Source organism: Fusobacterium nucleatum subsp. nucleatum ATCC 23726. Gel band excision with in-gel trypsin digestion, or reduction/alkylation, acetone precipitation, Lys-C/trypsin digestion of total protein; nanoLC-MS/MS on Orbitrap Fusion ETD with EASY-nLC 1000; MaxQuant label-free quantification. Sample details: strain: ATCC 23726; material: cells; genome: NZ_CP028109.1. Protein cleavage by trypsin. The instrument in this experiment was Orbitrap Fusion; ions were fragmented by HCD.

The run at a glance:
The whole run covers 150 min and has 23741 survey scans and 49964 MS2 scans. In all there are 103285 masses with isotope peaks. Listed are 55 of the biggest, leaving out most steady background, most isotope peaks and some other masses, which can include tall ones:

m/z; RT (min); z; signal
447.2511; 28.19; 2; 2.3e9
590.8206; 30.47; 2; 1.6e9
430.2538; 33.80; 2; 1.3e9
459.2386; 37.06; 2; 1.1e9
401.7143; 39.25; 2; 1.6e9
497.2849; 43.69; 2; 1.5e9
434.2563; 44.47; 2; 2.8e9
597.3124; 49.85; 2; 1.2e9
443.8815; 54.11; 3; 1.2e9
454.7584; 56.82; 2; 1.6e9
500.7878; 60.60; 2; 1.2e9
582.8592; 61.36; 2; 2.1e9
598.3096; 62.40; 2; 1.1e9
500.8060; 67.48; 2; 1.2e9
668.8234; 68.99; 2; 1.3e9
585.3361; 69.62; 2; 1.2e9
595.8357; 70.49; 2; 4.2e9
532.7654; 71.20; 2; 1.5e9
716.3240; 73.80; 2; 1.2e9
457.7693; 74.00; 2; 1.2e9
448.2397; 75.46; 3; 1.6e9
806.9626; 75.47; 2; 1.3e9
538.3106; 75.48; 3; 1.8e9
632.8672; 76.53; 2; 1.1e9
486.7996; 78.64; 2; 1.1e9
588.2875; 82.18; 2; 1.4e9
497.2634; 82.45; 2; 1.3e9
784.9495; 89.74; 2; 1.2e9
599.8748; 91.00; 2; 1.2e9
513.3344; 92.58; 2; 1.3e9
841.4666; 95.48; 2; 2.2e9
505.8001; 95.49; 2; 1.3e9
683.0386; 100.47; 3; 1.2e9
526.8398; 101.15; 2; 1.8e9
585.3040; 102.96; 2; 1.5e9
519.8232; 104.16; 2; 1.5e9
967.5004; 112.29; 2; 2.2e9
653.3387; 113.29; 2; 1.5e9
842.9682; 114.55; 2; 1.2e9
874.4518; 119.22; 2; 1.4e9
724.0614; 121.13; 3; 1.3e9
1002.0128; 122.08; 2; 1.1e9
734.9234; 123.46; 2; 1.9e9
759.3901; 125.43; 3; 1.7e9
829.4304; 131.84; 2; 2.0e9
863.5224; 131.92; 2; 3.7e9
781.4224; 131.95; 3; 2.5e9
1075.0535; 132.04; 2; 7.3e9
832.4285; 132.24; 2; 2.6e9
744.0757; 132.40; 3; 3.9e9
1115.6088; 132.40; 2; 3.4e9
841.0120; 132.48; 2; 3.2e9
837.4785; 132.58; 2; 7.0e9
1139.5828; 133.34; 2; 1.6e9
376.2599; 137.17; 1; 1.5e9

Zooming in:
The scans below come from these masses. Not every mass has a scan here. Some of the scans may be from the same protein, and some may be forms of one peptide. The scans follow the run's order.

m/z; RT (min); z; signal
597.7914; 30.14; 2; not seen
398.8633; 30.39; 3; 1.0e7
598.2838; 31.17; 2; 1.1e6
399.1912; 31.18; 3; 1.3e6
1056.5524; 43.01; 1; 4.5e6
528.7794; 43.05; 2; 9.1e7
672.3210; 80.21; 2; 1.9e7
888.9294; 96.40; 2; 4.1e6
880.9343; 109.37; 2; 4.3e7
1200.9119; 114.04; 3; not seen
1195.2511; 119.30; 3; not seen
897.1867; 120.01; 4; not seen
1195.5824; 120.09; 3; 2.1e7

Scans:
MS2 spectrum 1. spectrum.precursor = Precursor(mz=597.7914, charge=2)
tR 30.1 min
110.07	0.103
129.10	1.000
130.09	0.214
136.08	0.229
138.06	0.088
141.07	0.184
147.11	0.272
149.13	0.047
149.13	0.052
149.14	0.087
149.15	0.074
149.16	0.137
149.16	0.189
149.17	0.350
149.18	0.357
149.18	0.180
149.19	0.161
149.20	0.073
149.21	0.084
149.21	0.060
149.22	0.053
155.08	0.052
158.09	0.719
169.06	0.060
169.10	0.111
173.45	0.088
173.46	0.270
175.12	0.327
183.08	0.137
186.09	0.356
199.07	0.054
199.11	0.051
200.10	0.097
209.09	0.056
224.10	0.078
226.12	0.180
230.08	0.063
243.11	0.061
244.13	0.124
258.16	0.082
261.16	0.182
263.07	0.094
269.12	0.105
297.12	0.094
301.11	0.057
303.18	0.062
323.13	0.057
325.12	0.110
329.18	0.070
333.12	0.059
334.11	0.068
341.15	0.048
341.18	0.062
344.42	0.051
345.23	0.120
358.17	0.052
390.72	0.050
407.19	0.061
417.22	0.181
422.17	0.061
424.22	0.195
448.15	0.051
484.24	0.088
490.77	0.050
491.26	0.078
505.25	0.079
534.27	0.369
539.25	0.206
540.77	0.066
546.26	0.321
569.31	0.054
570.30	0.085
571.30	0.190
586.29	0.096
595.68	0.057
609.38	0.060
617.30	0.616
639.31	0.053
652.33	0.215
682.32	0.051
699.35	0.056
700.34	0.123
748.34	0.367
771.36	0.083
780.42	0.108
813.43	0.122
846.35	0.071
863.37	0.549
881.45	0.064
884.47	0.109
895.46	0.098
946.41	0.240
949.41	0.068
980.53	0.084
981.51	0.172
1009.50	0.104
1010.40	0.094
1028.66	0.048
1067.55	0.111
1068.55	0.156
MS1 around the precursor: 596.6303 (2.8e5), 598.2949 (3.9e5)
Suggested sequence: NANDKIDYNK
Confidence: 99%
Runners-up: none close
Peak labels:
mz,ion
147.11,y1 +K
261.16,y2 +N
424.22,y3 +Y
539.25,y4 +D
652.33,y5 +I
780.42,y6 +K
390.72,y6(2+)
895.46,y7 +D
1009.50,y8 +N
505.25,y8(2+)
540.77,y9(2+) +A
186.09,b2 +NA
771.36,b7
129.10,y1-18
130.09,y1-17
244.13,y2-17
407.19,y3-17
169.06,b2-17
639.31,b6-17
158.09,a2
301.11,AND internal
358.17,NDK internal
136.08,imm Y

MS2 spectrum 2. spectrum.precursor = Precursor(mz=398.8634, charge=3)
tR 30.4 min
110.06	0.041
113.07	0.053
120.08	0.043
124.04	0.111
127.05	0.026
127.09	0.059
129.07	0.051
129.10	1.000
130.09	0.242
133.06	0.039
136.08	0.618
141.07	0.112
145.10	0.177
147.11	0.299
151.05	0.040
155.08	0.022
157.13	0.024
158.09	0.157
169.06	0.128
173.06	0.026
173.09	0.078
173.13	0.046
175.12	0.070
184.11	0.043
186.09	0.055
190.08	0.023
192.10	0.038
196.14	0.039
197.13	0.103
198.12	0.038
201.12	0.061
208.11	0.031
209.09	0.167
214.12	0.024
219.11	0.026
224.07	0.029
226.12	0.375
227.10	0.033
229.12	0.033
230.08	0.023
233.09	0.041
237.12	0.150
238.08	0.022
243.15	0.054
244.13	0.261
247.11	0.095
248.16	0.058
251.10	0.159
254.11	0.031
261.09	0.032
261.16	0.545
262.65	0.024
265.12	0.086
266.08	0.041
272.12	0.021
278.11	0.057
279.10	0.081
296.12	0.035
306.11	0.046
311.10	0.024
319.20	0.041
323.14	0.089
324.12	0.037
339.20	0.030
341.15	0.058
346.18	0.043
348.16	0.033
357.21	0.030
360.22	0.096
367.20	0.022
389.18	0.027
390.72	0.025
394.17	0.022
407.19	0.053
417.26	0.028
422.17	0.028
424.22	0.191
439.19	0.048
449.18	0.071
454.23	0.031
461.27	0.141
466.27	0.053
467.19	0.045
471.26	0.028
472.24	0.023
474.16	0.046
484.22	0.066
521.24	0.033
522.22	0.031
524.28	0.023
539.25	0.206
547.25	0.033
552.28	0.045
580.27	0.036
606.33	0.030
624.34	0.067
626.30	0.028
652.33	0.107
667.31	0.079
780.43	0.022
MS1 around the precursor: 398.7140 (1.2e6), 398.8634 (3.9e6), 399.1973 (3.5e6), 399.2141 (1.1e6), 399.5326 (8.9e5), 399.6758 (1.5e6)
The same neutral mass as scan 1, at another charge and at about the same time. Shared peaks include scan 1's b2, y1, y2, y3, y4, y5, y6 and y6(2+).
Suggested sequence: NANDKIDYNK
Confidence: 99%
Runners-up: none close
Peak labels:
mz,ion
147.11,y1 +K
261.16,y2 +N
424.22,y3 +Y
539.25,y4 +D
652.33,y5 +I
780.43,y6 +K
390.72,y6(2+)
186.09,b2 +NA
129.10,y1-18
130.09,y1-17
243.15,y2-18
244.13,y2-17
407.19,y3-17
521.24,y4-18
522.22,y4-17
169.06,b2-17
158.09,a2
357.21,DKI internal
471.26,NDKI internal
472.24,DKID internal
136.08,imm Y

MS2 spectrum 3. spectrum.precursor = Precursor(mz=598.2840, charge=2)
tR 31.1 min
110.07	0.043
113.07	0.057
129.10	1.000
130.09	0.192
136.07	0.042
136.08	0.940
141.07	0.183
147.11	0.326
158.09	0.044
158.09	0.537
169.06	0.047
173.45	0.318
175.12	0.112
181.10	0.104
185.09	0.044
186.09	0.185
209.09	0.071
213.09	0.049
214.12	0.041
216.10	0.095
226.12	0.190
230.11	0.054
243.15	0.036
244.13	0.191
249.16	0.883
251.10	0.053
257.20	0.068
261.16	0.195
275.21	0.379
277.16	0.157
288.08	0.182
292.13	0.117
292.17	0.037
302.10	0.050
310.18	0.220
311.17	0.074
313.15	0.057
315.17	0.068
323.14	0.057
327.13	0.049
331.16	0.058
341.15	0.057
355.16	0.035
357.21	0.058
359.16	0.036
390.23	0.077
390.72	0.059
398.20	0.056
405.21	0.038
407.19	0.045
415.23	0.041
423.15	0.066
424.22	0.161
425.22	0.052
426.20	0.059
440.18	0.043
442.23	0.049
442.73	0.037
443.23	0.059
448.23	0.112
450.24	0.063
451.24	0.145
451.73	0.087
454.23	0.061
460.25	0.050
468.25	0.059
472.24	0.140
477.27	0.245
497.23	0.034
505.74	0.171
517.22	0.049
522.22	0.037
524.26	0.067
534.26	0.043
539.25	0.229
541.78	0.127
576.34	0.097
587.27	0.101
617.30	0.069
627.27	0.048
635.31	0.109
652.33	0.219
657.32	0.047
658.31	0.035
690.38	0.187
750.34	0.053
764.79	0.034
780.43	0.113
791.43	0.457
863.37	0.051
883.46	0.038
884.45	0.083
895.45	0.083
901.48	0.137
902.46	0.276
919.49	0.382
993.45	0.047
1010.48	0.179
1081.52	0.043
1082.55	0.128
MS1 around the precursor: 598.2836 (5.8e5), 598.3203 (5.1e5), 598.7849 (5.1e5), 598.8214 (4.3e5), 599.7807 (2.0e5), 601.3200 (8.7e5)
Relative to scan 2, the neutral mass is about 0.99 Da heavier. Recurring here: scan 2's b2, y1, y2, y3, y4, y5, y6 and y6(2+).
Suggested sequence: NAN[+0.9840]DKIDYNK
Confidence: 99%
Runners-up: none close
Peak labels:
mz,ion
147.11,y1 +K
261.16,y2 +N
424.22,y3 +Y
539.25,y4 +D
652.33,y5 +I
780.43,y6 +K
390.72,y6(2+)
895.45,y7 +D
448.23,y7(2+)
1010.48,y8 +N[+0.9840]
505.74,y8(2+)
1081.52,y9 +A
186.09,b2 +NA
657.32,b6
129.10,y1-18
130.09,y1-17
243.15,y2-18
244.13,y2-17
407.19,y3-17
522.22,y4-17
635.31,y5-17
993.45,y8-17
497.23,y8-17(2+)
169.06,b2-17
158.09,a2
302.10,AN[+0.9840]D internal
357.21,DKI internal
359.16,N[+0.9840]DK internal
472.24,N[+0.9840]DKI internal
136.08,imm Y

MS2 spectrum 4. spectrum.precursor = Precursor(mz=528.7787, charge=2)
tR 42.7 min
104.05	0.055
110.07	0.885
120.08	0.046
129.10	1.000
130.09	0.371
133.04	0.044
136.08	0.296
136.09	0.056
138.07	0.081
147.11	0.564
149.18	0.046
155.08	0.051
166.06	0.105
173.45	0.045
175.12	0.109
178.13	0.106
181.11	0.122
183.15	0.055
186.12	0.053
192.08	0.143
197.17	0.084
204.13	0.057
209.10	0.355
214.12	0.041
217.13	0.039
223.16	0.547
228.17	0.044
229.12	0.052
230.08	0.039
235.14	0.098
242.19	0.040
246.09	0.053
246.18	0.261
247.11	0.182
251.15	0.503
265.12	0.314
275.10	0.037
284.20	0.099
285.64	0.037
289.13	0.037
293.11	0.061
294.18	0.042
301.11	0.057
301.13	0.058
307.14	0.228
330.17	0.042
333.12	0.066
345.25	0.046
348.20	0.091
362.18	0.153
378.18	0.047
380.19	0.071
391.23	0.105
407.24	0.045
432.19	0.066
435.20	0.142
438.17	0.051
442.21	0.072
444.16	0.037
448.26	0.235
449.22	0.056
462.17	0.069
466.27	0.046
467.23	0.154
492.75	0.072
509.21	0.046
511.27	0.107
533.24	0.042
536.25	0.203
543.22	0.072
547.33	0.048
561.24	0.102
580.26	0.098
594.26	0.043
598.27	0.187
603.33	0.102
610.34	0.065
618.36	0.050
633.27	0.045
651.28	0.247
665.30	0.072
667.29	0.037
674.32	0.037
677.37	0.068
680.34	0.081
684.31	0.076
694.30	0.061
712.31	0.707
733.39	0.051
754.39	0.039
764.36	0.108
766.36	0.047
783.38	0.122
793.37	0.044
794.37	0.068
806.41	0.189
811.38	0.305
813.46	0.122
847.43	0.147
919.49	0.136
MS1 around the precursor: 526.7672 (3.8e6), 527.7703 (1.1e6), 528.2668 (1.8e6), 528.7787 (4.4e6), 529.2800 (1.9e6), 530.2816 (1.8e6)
Suggested sequence: HLESMNVVK
Confidence: 99%
Runners-up: none close
Peak labels:
mz,ion
147.11,y1 +K
246.18,y2 +V
345.25,y3 +V
677.37,y6 +SMN
806.41,y7 +E
919.49,y8 +L
251.15,b2 +HL
380.19,b3 +E
467.23,b4 +S
598.27,b5 +M
712.31,b6 +N
811.38,b7 +V
129.10,y1-18
130.09,y1-17
228.17,y2-18
362.18,b3-18
449.22,b4-18
580.26,b5-18
694.30,b6-18
793.37,b7-18
223.16,a2
684.31,a6
783.38,a7
186.12,NV-28 internal
214.12,NV internal
246.09,MN internal
330.17,LES internal
333.12,SMN internal
432.19,SMNV internal
462.17,ESMN internal
104.05,imm M
110.07,imm H

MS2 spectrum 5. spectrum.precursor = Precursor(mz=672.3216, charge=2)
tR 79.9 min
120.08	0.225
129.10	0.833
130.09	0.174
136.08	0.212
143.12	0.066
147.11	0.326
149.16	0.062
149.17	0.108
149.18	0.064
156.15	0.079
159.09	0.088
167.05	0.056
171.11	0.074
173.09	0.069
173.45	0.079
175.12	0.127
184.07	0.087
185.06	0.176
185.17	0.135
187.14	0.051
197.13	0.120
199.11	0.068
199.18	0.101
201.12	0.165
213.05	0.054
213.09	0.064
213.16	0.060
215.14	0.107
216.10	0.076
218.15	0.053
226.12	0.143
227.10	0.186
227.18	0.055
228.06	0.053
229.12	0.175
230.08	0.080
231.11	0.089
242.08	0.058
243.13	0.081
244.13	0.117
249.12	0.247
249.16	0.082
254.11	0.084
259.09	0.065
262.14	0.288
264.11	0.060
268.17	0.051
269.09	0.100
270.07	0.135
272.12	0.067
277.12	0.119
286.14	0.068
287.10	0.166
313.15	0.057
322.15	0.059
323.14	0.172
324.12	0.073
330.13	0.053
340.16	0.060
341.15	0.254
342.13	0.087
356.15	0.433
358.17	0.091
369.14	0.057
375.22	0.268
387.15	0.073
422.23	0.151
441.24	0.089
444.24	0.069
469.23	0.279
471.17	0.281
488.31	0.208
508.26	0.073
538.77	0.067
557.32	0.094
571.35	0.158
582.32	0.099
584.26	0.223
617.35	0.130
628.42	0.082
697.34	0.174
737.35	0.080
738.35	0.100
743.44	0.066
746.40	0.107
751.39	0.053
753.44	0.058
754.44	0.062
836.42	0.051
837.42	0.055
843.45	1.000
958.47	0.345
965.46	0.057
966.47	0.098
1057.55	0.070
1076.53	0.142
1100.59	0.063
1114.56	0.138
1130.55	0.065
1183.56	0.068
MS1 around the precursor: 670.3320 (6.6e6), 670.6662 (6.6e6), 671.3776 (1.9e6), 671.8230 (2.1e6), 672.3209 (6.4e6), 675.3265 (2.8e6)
Suggested sequence: NN[+0.9840]GVDPEEILDK
Confidence: 90%
Runners-up: N[+0.9840]NGVDPEEILDK (5%)
The site of the modification is ambiguous.
Peak labels (best match):
mz,ion
147.11,y1 +K
262.14,y2 +D
375.22,y3 +L
488.31,y4 +I
617.35,y5 +E
746.40,y6 +E
843.45,y7 +P
422.23,y7(2+)
958.47,y8 +D
1057.55,y9 +V
1114.56,y10 +G
230.08,b2 +NN[+0.9840]
287.10,b3 +G
129.10,y1-18
130.09,y1-17
244.13,y2-18
213.05,b2-17
269.09,b3-18
270.07,b3-17
369.14,b4-17
272.12,N[+0.9840]GV internal
324.12,DPE-18 internal
342.13,DPE internal
356.15,PEE internal
387.15,N[+0.9840]GVD internal
469.23,PEEI internal
471.17,DPEE internal
582.32,PEEIL internal
697.34,PEEILD internal

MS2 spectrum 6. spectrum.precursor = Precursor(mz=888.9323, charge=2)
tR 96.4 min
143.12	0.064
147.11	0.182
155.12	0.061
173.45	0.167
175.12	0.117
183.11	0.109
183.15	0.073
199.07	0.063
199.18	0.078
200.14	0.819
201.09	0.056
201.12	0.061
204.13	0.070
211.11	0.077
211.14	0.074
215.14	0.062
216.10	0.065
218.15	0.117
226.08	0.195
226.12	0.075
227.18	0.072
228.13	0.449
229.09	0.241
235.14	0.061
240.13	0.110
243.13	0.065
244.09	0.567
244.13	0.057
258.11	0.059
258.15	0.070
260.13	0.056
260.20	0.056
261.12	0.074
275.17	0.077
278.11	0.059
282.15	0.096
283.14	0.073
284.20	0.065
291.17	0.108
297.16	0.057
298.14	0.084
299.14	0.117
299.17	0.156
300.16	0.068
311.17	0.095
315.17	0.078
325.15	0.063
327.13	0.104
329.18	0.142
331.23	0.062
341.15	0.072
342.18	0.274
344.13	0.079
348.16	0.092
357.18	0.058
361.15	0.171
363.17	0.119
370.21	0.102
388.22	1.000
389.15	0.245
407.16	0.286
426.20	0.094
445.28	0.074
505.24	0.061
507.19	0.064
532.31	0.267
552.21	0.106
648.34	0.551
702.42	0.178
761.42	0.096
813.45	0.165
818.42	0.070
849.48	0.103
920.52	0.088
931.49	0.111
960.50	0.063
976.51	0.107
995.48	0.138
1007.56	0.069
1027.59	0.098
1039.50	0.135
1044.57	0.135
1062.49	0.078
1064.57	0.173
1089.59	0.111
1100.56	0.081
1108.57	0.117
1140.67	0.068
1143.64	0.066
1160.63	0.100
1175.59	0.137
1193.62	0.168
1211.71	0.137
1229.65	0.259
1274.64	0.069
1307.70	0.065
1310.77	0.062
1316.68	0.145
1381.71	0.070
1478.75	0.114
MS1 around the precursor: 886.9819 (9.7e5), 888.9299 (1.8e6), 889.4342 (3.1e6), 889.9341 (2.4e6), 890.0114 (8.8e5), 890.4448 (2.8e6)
Suggested sequence: ENYYVLSM[+15.9949]LPYPSGK
Confidence: 99%
Runners-up: none close
Peak labels:
mz,ion
147.11,y1 +K
204.13,y2 +G
291.17,y3 +S
388.22,y4 +P
648.34,y6 +PY
761.42,y7 +L
995.48,y9 +SM[+15.9949]
1108.57,y10 +L
244.09,b2 +EN
407.16,b3 +Y
370.21,y4-18
931.49,y9-64
1044.57,y10-64
1143.64,y11-64
226.08,b2-18
389.15,b3-18
552.21,b4-18
216.10,a2
348.16,LSM[+15.9949] internal
426.20,YYV internal
Probably co-isolated: NIANGIEGSAFGISNLAK, 2+, precursor 888.47. Ions: y2 218.15, b2 228.13, b3 299.17, y3 331.23, y4 445.28, y5 532.31, y7 702.42, y8 849.48, y9 920.52, y10 1007.56, y11 1064.57, y12 1193.62

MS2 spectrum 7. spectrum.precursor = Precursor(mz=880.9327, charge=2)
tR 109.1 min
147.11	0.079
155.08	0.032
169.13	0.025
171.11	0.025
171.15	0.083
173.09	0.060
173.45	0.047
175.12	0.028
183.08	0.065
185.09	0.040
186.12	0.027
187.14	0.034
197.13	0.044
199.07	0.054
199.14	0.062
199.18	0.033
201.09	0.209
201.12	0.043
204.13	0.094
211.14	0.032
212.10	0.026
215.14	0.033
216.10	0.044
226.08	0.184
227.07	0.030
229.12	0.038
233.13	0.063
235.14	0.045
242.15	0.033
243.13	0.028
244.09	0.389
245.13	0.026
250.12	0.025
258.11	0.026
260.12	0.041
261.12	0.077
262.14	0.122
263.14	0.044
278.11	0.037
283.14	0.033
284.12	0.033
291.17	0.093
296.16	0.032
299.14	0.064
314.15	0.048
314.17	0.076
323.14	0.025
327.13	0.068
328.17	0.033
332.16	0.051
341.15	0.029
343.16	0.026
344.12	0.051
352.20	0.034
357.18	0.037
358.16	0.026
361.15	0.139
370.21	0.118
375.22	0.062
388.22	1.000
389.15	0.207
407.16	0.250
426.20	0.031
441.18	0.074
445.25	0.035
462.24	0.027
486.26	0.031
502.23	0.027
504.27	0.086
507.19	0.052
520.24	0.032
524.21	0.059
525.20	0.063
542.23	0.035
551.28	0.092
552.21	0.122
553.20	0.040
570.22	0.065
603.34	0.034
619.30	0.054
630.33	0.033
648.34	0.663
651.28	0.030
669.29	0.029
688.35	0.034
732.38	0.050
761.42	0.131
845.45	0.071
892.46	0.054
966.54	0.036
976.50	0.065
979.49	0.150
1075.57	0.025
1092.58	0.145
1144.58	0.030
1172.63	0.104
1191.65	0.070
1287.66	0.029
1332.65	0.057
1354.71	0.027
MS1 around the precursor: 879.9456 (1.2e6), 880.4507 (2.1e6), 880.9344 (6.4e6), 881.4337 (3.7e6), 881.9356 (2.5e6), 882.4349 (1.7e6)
Relative to scan 6, this peptide measures about 16.00 Da lighter. The peaks in common include scan 6's b2, b3, y1, y2, y3, y4, y6 and y7. Shifted by that mass: that scan's y9 to 979.49, y10 to 1092.58.
Suggested sequence: ENYYVLSMLPYPSGK
Confidence: 99%
Runners-up: none close
Peak labels:
mz,ion
147.11,y1 +K
204.13,y2 +G
291.17,y3 +S
388.22,y4 +P
551.28,y5 +Y
648.34,y6 +P
761.42,y7 +L
892.46,y8 +M
979.49,y9 +S
1092.58,y10 +L
1191.65,y11 +V
1354.71,y12 +Y
244.09,b2 +EN
407.16,b3 +Y
570.22,b4 +Y
669.29,b5 +V
186.12,y2-18
370.21,y4-18
630.33,y6-18
226.08,b2-18
227.07,b2-17
389.15,b3-18
552.21,b4-18
651.28,b5-18
216.10,a2
542.23,a4
185.09,PS internal
201.12,LS internal
211.14,LP internal
233.13,PY-28 internal
235.14,YV-28 internal
245.13,ML internal
250.12,NY-28 internal
261.12,PY internal
263.14,YV internal
278.11,NY internal
299.14,YY-28 internal
314.15,LSM-18 internal
327.13,YY internal
332.16,LSM internal
426.20,YYV internal
441.18,NYY internal
445.25,LSML internal
502.23,PYPSG internal
Probably co-isolated: EAGTNNPVMLLDEIDK, 2+, precursor 879.93. Ions: b2 201.09, b3 258.11, y2 262.14, y3 375.22, y4 504.27, y5 619.30, y6 732.38, y8 976.50, y9 1075.57, y10 1172.63

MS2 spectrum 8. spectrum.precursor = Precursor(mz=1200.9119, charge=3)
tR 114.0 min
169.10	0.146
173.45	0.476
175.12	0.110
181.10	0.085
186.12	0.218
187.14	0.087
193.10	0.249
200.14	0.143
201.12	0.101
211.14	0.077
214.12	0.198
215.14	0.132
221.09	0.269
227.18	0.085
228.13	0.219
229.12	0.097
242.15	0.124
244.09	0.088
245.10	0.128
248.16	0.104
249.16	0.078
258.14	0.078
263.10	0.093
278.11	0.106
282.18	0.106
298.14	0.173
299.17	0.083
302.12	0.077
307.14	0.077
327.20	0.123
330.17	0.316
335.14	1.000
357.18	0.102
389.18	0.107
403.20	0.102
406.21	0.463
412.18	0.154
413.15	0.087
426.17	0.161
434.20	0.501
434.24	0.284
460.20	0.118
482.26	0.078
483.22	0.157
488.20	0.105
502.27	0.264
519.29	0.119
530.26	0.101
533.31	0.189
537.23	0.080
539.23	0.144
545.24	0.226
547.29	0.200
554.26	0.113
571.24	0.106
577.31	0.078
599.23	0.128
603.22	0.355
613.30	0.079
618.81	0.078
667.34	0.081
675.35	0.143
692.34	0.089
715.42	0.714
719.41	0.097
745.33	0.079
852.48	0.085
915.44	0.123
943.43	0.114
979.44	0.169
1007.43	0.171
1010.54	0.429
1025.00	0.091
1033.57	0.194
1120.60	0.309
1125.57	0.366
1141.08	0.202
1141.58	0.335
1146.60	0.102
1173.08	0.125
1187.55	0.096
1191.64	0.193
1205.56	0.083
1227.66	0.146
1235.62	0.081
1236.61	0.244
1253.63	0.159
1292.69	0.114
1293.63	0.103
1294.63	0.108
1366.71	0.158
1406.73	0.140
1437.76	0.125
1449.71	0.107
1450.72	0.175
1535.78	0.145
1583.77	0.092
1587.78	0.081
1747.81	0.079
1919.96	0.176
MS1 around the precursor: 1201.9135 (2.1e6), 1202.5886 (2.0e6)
Suggested sequence: GYNVLQPM[+15.9949]GWDSFGLPAENAAIQN[+0.9840]GTHPAIWTK
Confidence: 90%
Runners-up: none close
Peak labels:
mz,ion
248.16,y2 +TK
434.24,y3 +W
715.42,y6 +PAI
852.48,y7 +H
1010.54,y9 +GT
1125.57,y10 +N[+0.9840]
1253.63,y11 +Q
1366.71,y12 +I
1437.76,y13 +A
1919.96,y18
221.09,b2 +GY
335.14,b3 +N
434.20,b4 +V
547.29,b5 +L
675.35,b6 +Q
1235.62,y11-18
1236.61,y11-17
618.81,y11-17(2+)
530.26,b5-17
193.10,a2
307.14,a3
406.21,a4
519.29,a5
282.18,LPA internal
298.14,PAE internal
302.12,PM[+15.9949]G internal
327.20,NVL internal
357.18,IQN[+0.9840] internal
412.18,PAEN internal
483.22,PAENA internal
488.20,PM[+15.9949]GW internal
554.26,PAENAA internal
603.22,PM[+15.9949]GWD internal

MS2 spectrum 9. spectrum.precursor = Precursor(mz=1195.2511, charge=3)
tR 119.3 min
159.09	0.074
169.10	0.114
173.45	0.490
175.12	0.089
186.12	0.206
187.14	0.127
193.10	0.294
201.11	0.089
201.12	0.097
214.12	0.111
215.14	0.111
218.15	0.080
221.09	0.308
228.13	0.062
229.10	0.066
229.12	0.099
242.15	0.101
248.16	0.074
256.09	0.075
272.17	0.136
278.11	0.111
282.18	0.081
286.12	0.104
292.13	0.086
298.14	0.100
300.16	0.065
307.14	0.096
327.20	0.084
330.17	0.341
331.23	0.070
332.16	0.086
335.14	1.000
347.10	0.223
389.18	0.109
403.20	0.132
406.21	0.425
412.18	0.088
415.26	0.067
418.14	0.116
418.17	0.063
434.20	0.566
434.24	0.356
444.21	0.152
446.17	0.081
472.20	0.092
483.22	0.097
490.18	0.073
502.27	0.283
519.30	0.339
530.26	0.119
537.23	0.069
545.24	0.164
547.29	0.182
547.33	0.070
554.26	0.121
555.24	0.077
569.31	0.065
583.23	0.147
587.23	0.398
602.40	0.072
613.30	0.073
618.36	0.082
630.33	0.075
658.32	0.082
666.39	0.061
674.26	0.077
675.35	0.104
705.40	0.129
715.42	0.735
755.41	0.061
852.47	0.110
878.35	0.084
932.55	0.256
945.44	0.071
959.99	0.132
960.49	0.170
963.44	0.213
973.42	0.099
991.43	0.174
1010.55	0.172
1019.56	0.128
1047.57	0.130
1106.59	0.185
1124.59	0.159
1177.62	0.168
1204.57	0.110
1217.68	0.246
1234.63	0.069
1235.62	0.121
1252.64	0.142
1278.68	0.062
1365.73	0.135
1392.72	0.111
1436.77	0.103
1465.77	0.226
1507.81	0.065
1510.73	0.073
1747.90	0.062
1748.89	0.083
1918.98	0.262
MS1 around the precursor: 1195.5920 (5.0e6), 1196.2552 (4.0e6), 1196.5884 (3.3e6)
Relative to scan 8, the neutral mass is about 16.98 Da lighter. Recurring here: scan 8's b4, b5, b6, y2, y3, y6, y7 and y9.
Suggested sequence: GYNVLQPMGWDSFGLPAENAAIQNGTHPAIWTK
Confidence: 99%
Runners-up: none close
Peak labels:
mz,ion
248.16,y2 +TK
434.24,y3 +W
547.33,y4 +I
618.36,y5 +A
715.42,y6 +P
852.47,y7 +H
1010.55,y9 +GT
1124.59,y10 +N
1252.64,y11 +Q
1365.73,y12 +I
1436.77,y13 +A
1507.81,y14 +A
1918.98,y18
959.99,y18(2+)
221.09,b2 +GY
335.14,b3 +N
434.20,b4 +V
547.29,b5 +L
675.35,b6 +Q
1106.59,y10-18
1234.63,y11-18
1235.62,y11-17
530.26,b5-17
658.32,b6-17
193.10,a2
307.14,a3
406.21,a4
519.30,a5
282.18,LPA internal
286.12,PMG internal
292.13,SFG internal
298.14,PAE internal
327.20,NVL internal
412.18,PAEN internal
446.17,GWDS internal
472.20,PMGW internal
483.22,PAENA internal
490.18,MGWD internal
554.26,PAENAA internal
569.31,PAIWT internal
587.23,PMGWD internal
674.26,PMGWDS internal
159.09,imm W
960.49,y18(2+) M+1

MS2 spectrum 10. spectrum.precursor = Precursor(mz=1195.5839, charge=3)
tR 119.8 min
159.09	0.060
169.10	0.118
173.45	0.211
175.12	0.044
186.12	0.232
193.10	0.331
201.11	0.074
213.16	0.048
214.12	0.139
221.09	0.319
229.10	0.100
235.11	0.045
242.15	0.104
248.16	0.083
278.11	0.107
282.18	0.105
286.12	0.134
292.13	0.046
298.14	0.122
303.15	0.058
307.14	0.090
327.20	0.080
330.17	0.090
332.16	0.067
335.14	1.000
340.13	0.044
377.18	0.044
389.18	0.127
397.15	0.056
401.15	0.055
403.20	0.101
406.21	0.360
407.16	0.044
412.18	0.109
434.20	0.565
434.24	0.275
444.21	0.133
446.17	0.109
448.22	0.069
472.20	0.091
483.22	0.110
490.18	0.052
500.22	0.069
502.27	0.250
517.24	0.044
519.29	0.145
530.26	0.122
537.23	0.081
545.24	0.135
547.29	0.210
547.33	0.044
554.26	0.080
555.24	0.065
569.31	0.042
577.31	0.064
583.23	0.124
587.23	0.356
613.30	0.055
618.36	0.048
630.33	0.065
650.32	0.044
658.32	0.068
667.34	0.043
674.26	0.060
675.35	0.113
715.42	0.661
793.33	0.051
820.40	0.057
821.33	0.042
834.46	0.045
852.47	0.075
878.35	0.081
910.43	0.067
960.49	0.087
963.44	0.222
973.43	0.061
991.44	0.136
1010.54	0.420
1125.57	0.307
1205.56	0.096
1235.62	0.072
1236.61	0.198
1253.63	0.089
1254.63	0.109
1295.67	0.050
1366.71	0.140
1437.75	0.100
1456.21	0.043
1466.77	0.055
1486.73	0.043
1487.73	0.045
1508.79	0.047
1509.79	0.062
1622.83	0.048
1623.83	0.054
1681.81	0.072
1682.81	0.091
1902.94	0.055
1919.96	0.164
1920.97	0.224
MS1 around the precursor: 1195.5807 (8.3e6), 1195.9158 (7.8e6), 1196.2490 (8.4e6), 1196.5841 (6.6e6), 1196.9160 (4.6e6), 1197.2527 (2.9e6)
Against scan 9, the neutral mass is about 1.00 Da heavier. Recurring here: that scan's b6, y2, y3, y4, y5, y6, y7 and y9. Moved by the same mass: scan 9's y10 to 1125.57, y11 to 1253.63, y12 to 1366.71, y13 to 1437.75, y14 to 1508.79.
Suggested sequence: GYNVLQPMGWDSFGLPAENAAIQN[+0.9840]GTHPAIWTK
Confidence: 99%
Runners-up: none close
Peak labels:
mz,ion
248.16,y2 +TK
434.24,y3 +W
547.33,y4 +I
618.36,y5 +A
715.42,y6 +P
852.47,y7 +H
1010.54,y9 +GT
1125.57,y10 +N[+0.9840]
1253.63,y11 +Q
1366.71,y12 +I
1437.75,y13 +A
1508.79,y14 +A
1622.83,y15 +N
1919.96,y18 +PAE
960.49,y18(2+)
221.09,b2 +GY
335.14,b3 +N
434.20,b4 +V
547.29,b5 +L
675.35,b6 +Q
834.46,y7-18
1235.62,y11-18
1236.61,y11-17
1902.94,y18-17
530.26,b5-17
658.32,b6-17
193.10,a2
307.14,a3
406.21,a4
519.29,a5
169.10,PA internal
186.12,NV-28 internal
201.11,PM-28 internal
213.16,VL internal
214.12,NV internal
229.10,PM internal
235.11,SF internal
242.15,LQ internal
278.11,YN internal
282.18,LPA internal
286.12,PMG internal
292.13,SFG internal
298.14,PAE internal
327.20,NVL internal
377.18,YNV internal
407.16,DSFG internal
412.18,PAEN internal
446.17,GWDS internal
472.20,PMGW internal
483.22,PAENA internal
490.18,MGWD internal
554.26,PAENAA internal
569.31,PAIWT internal
587.23,PMGWD internal
674.26,PMGWDS internal
159.09,imm W
1254.63,y11 M+1
1509.79,y14 M+1
1623.83,y15 M+1
1920.97,y18 M+1

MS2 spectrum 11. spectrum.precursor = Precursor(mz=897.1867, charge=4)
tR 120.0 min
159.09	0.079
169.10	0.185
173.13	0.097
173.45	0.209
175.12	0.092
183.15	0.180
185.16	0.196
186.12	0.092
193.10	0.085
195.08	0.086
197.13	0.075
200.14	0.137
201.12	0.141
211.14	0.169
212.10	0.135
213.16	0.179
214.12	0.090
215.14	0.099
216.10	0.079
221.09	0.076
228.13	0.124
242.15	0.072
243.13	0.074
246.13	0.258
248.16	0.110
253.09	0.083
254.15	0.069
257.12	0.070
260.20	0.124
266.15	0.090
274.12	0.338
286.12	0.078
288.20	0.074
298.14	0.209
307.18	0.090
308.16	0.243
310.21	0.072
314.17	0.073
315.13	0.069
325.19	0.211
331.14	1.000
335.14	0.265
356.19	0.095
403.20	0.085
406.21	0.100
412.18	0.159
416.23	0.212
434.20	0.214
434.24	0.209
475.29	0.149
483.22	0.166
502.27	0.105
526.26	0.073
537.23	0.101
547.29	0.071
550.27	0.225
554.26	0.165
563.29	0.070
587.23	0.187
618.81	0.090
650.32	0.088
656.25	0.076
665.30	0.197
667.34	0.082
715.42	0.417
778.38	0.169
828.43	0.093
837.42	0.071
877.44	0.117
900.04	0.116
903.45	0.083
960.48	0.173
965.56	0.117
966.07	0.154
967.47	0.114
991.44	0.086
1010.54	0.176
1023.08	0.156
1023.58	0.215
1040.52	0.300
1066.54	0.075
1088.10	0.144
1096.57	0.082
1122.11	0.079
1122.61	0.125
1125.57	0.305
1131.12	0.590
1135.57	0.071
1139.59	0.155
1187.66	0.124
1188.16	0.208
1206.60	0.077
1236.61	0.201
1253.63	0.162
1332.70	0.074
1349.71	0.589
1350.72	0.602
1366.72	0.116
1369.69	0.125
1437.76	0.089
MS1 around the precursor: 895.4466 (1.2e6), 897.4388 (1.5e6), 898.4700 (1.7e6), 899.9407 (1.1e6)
Suggested sequence: GYNVLQPMGWDSFGLPAENAAIQN[+0.9840]GTHPAIWTK as its M+1 isotope
Confidence: 90%
Runners-up: none close
Peak labels:
mz,ion
248.16,y2 +TK
434.24,y3 +W
715.42,y6 +PAI
1010.54,y9 +GTH
1125.57,y10 +N[+0.9840]
563.29,y10(2+)
1253.63,y11 +Q
1366.72,y12 +I
1437.76,y13 +A
960.48,y18(2+)
221.09,b2 +GY
335.14,b3 +N
434.20,b4 +V
547.29,b5 +L
903.45,b8 +QPM
416.23,y3-18
1236.61,y11-17
618.81,y11-17(2+)
193.10,a2
406.21,a4
257.12,NAA internal
286.12,PMG internal
298.14,PAE internal
315.13,AEN internal
412.18,PAEN internal
483.22,PAENA internal
554.26,PAENAA internal
587.23,PMGWD internal
159.09,imm W

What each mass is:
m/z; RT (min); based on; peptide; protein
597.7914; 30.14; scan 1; NANDKIDYNK; a variant or close relative of leuS
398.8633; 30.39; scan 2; NANDKIDYNK; a variant or close relative of leuS
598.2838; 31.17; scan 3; NAN[+0.9840]DKIDYNK; a variant or close relative of leuS
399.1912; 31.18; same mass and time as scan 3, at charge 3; NAN[+0.9840]DKIDYNK; a variant or close relative of leuS
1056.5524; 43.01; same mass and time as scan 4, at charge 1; HLESMNVVK; a variant or close relative of leuS
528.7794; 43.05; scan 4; HLESMNVVK; a variant or close relative of leuS
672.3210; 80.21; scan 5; NN[+0.9840]GVDPEEILDK (site uncertain); a variant or close relative of leuS
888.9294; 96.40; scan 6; ENYYVLSM[+15.9949]LPYPSGK; leuS
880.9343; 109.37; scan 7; ENYYVLSMLPYPSGK; leuS
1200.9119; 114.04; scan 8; GYNVLQPM[+15.9949]GWDSFGLPAENAAIQN[+0.9840]GTHPAIWTK; leuS
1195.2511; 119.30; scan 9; GYNVLQPMGWDSFGLPAENAAIQNGTHPAIWTK; leuS
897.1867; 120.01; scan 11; GYNVLQPMGWDSFGLPAENAAIQN[+0.9840]GTHPAIWTK as its M+1 isotope; leuS
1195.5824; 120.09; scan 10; GYNVLQPMGWDSFGLPAENAAIQN[+0.9840]GTHPAIWTK; leuS

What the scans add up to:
- Scans 1, 2, 3, 4, 5, 6, 7, 8, 9, 10 and 11: 5 peptides of Leucine--tRNA ligase (leuS, Q8RIQ3) or of its close relatives.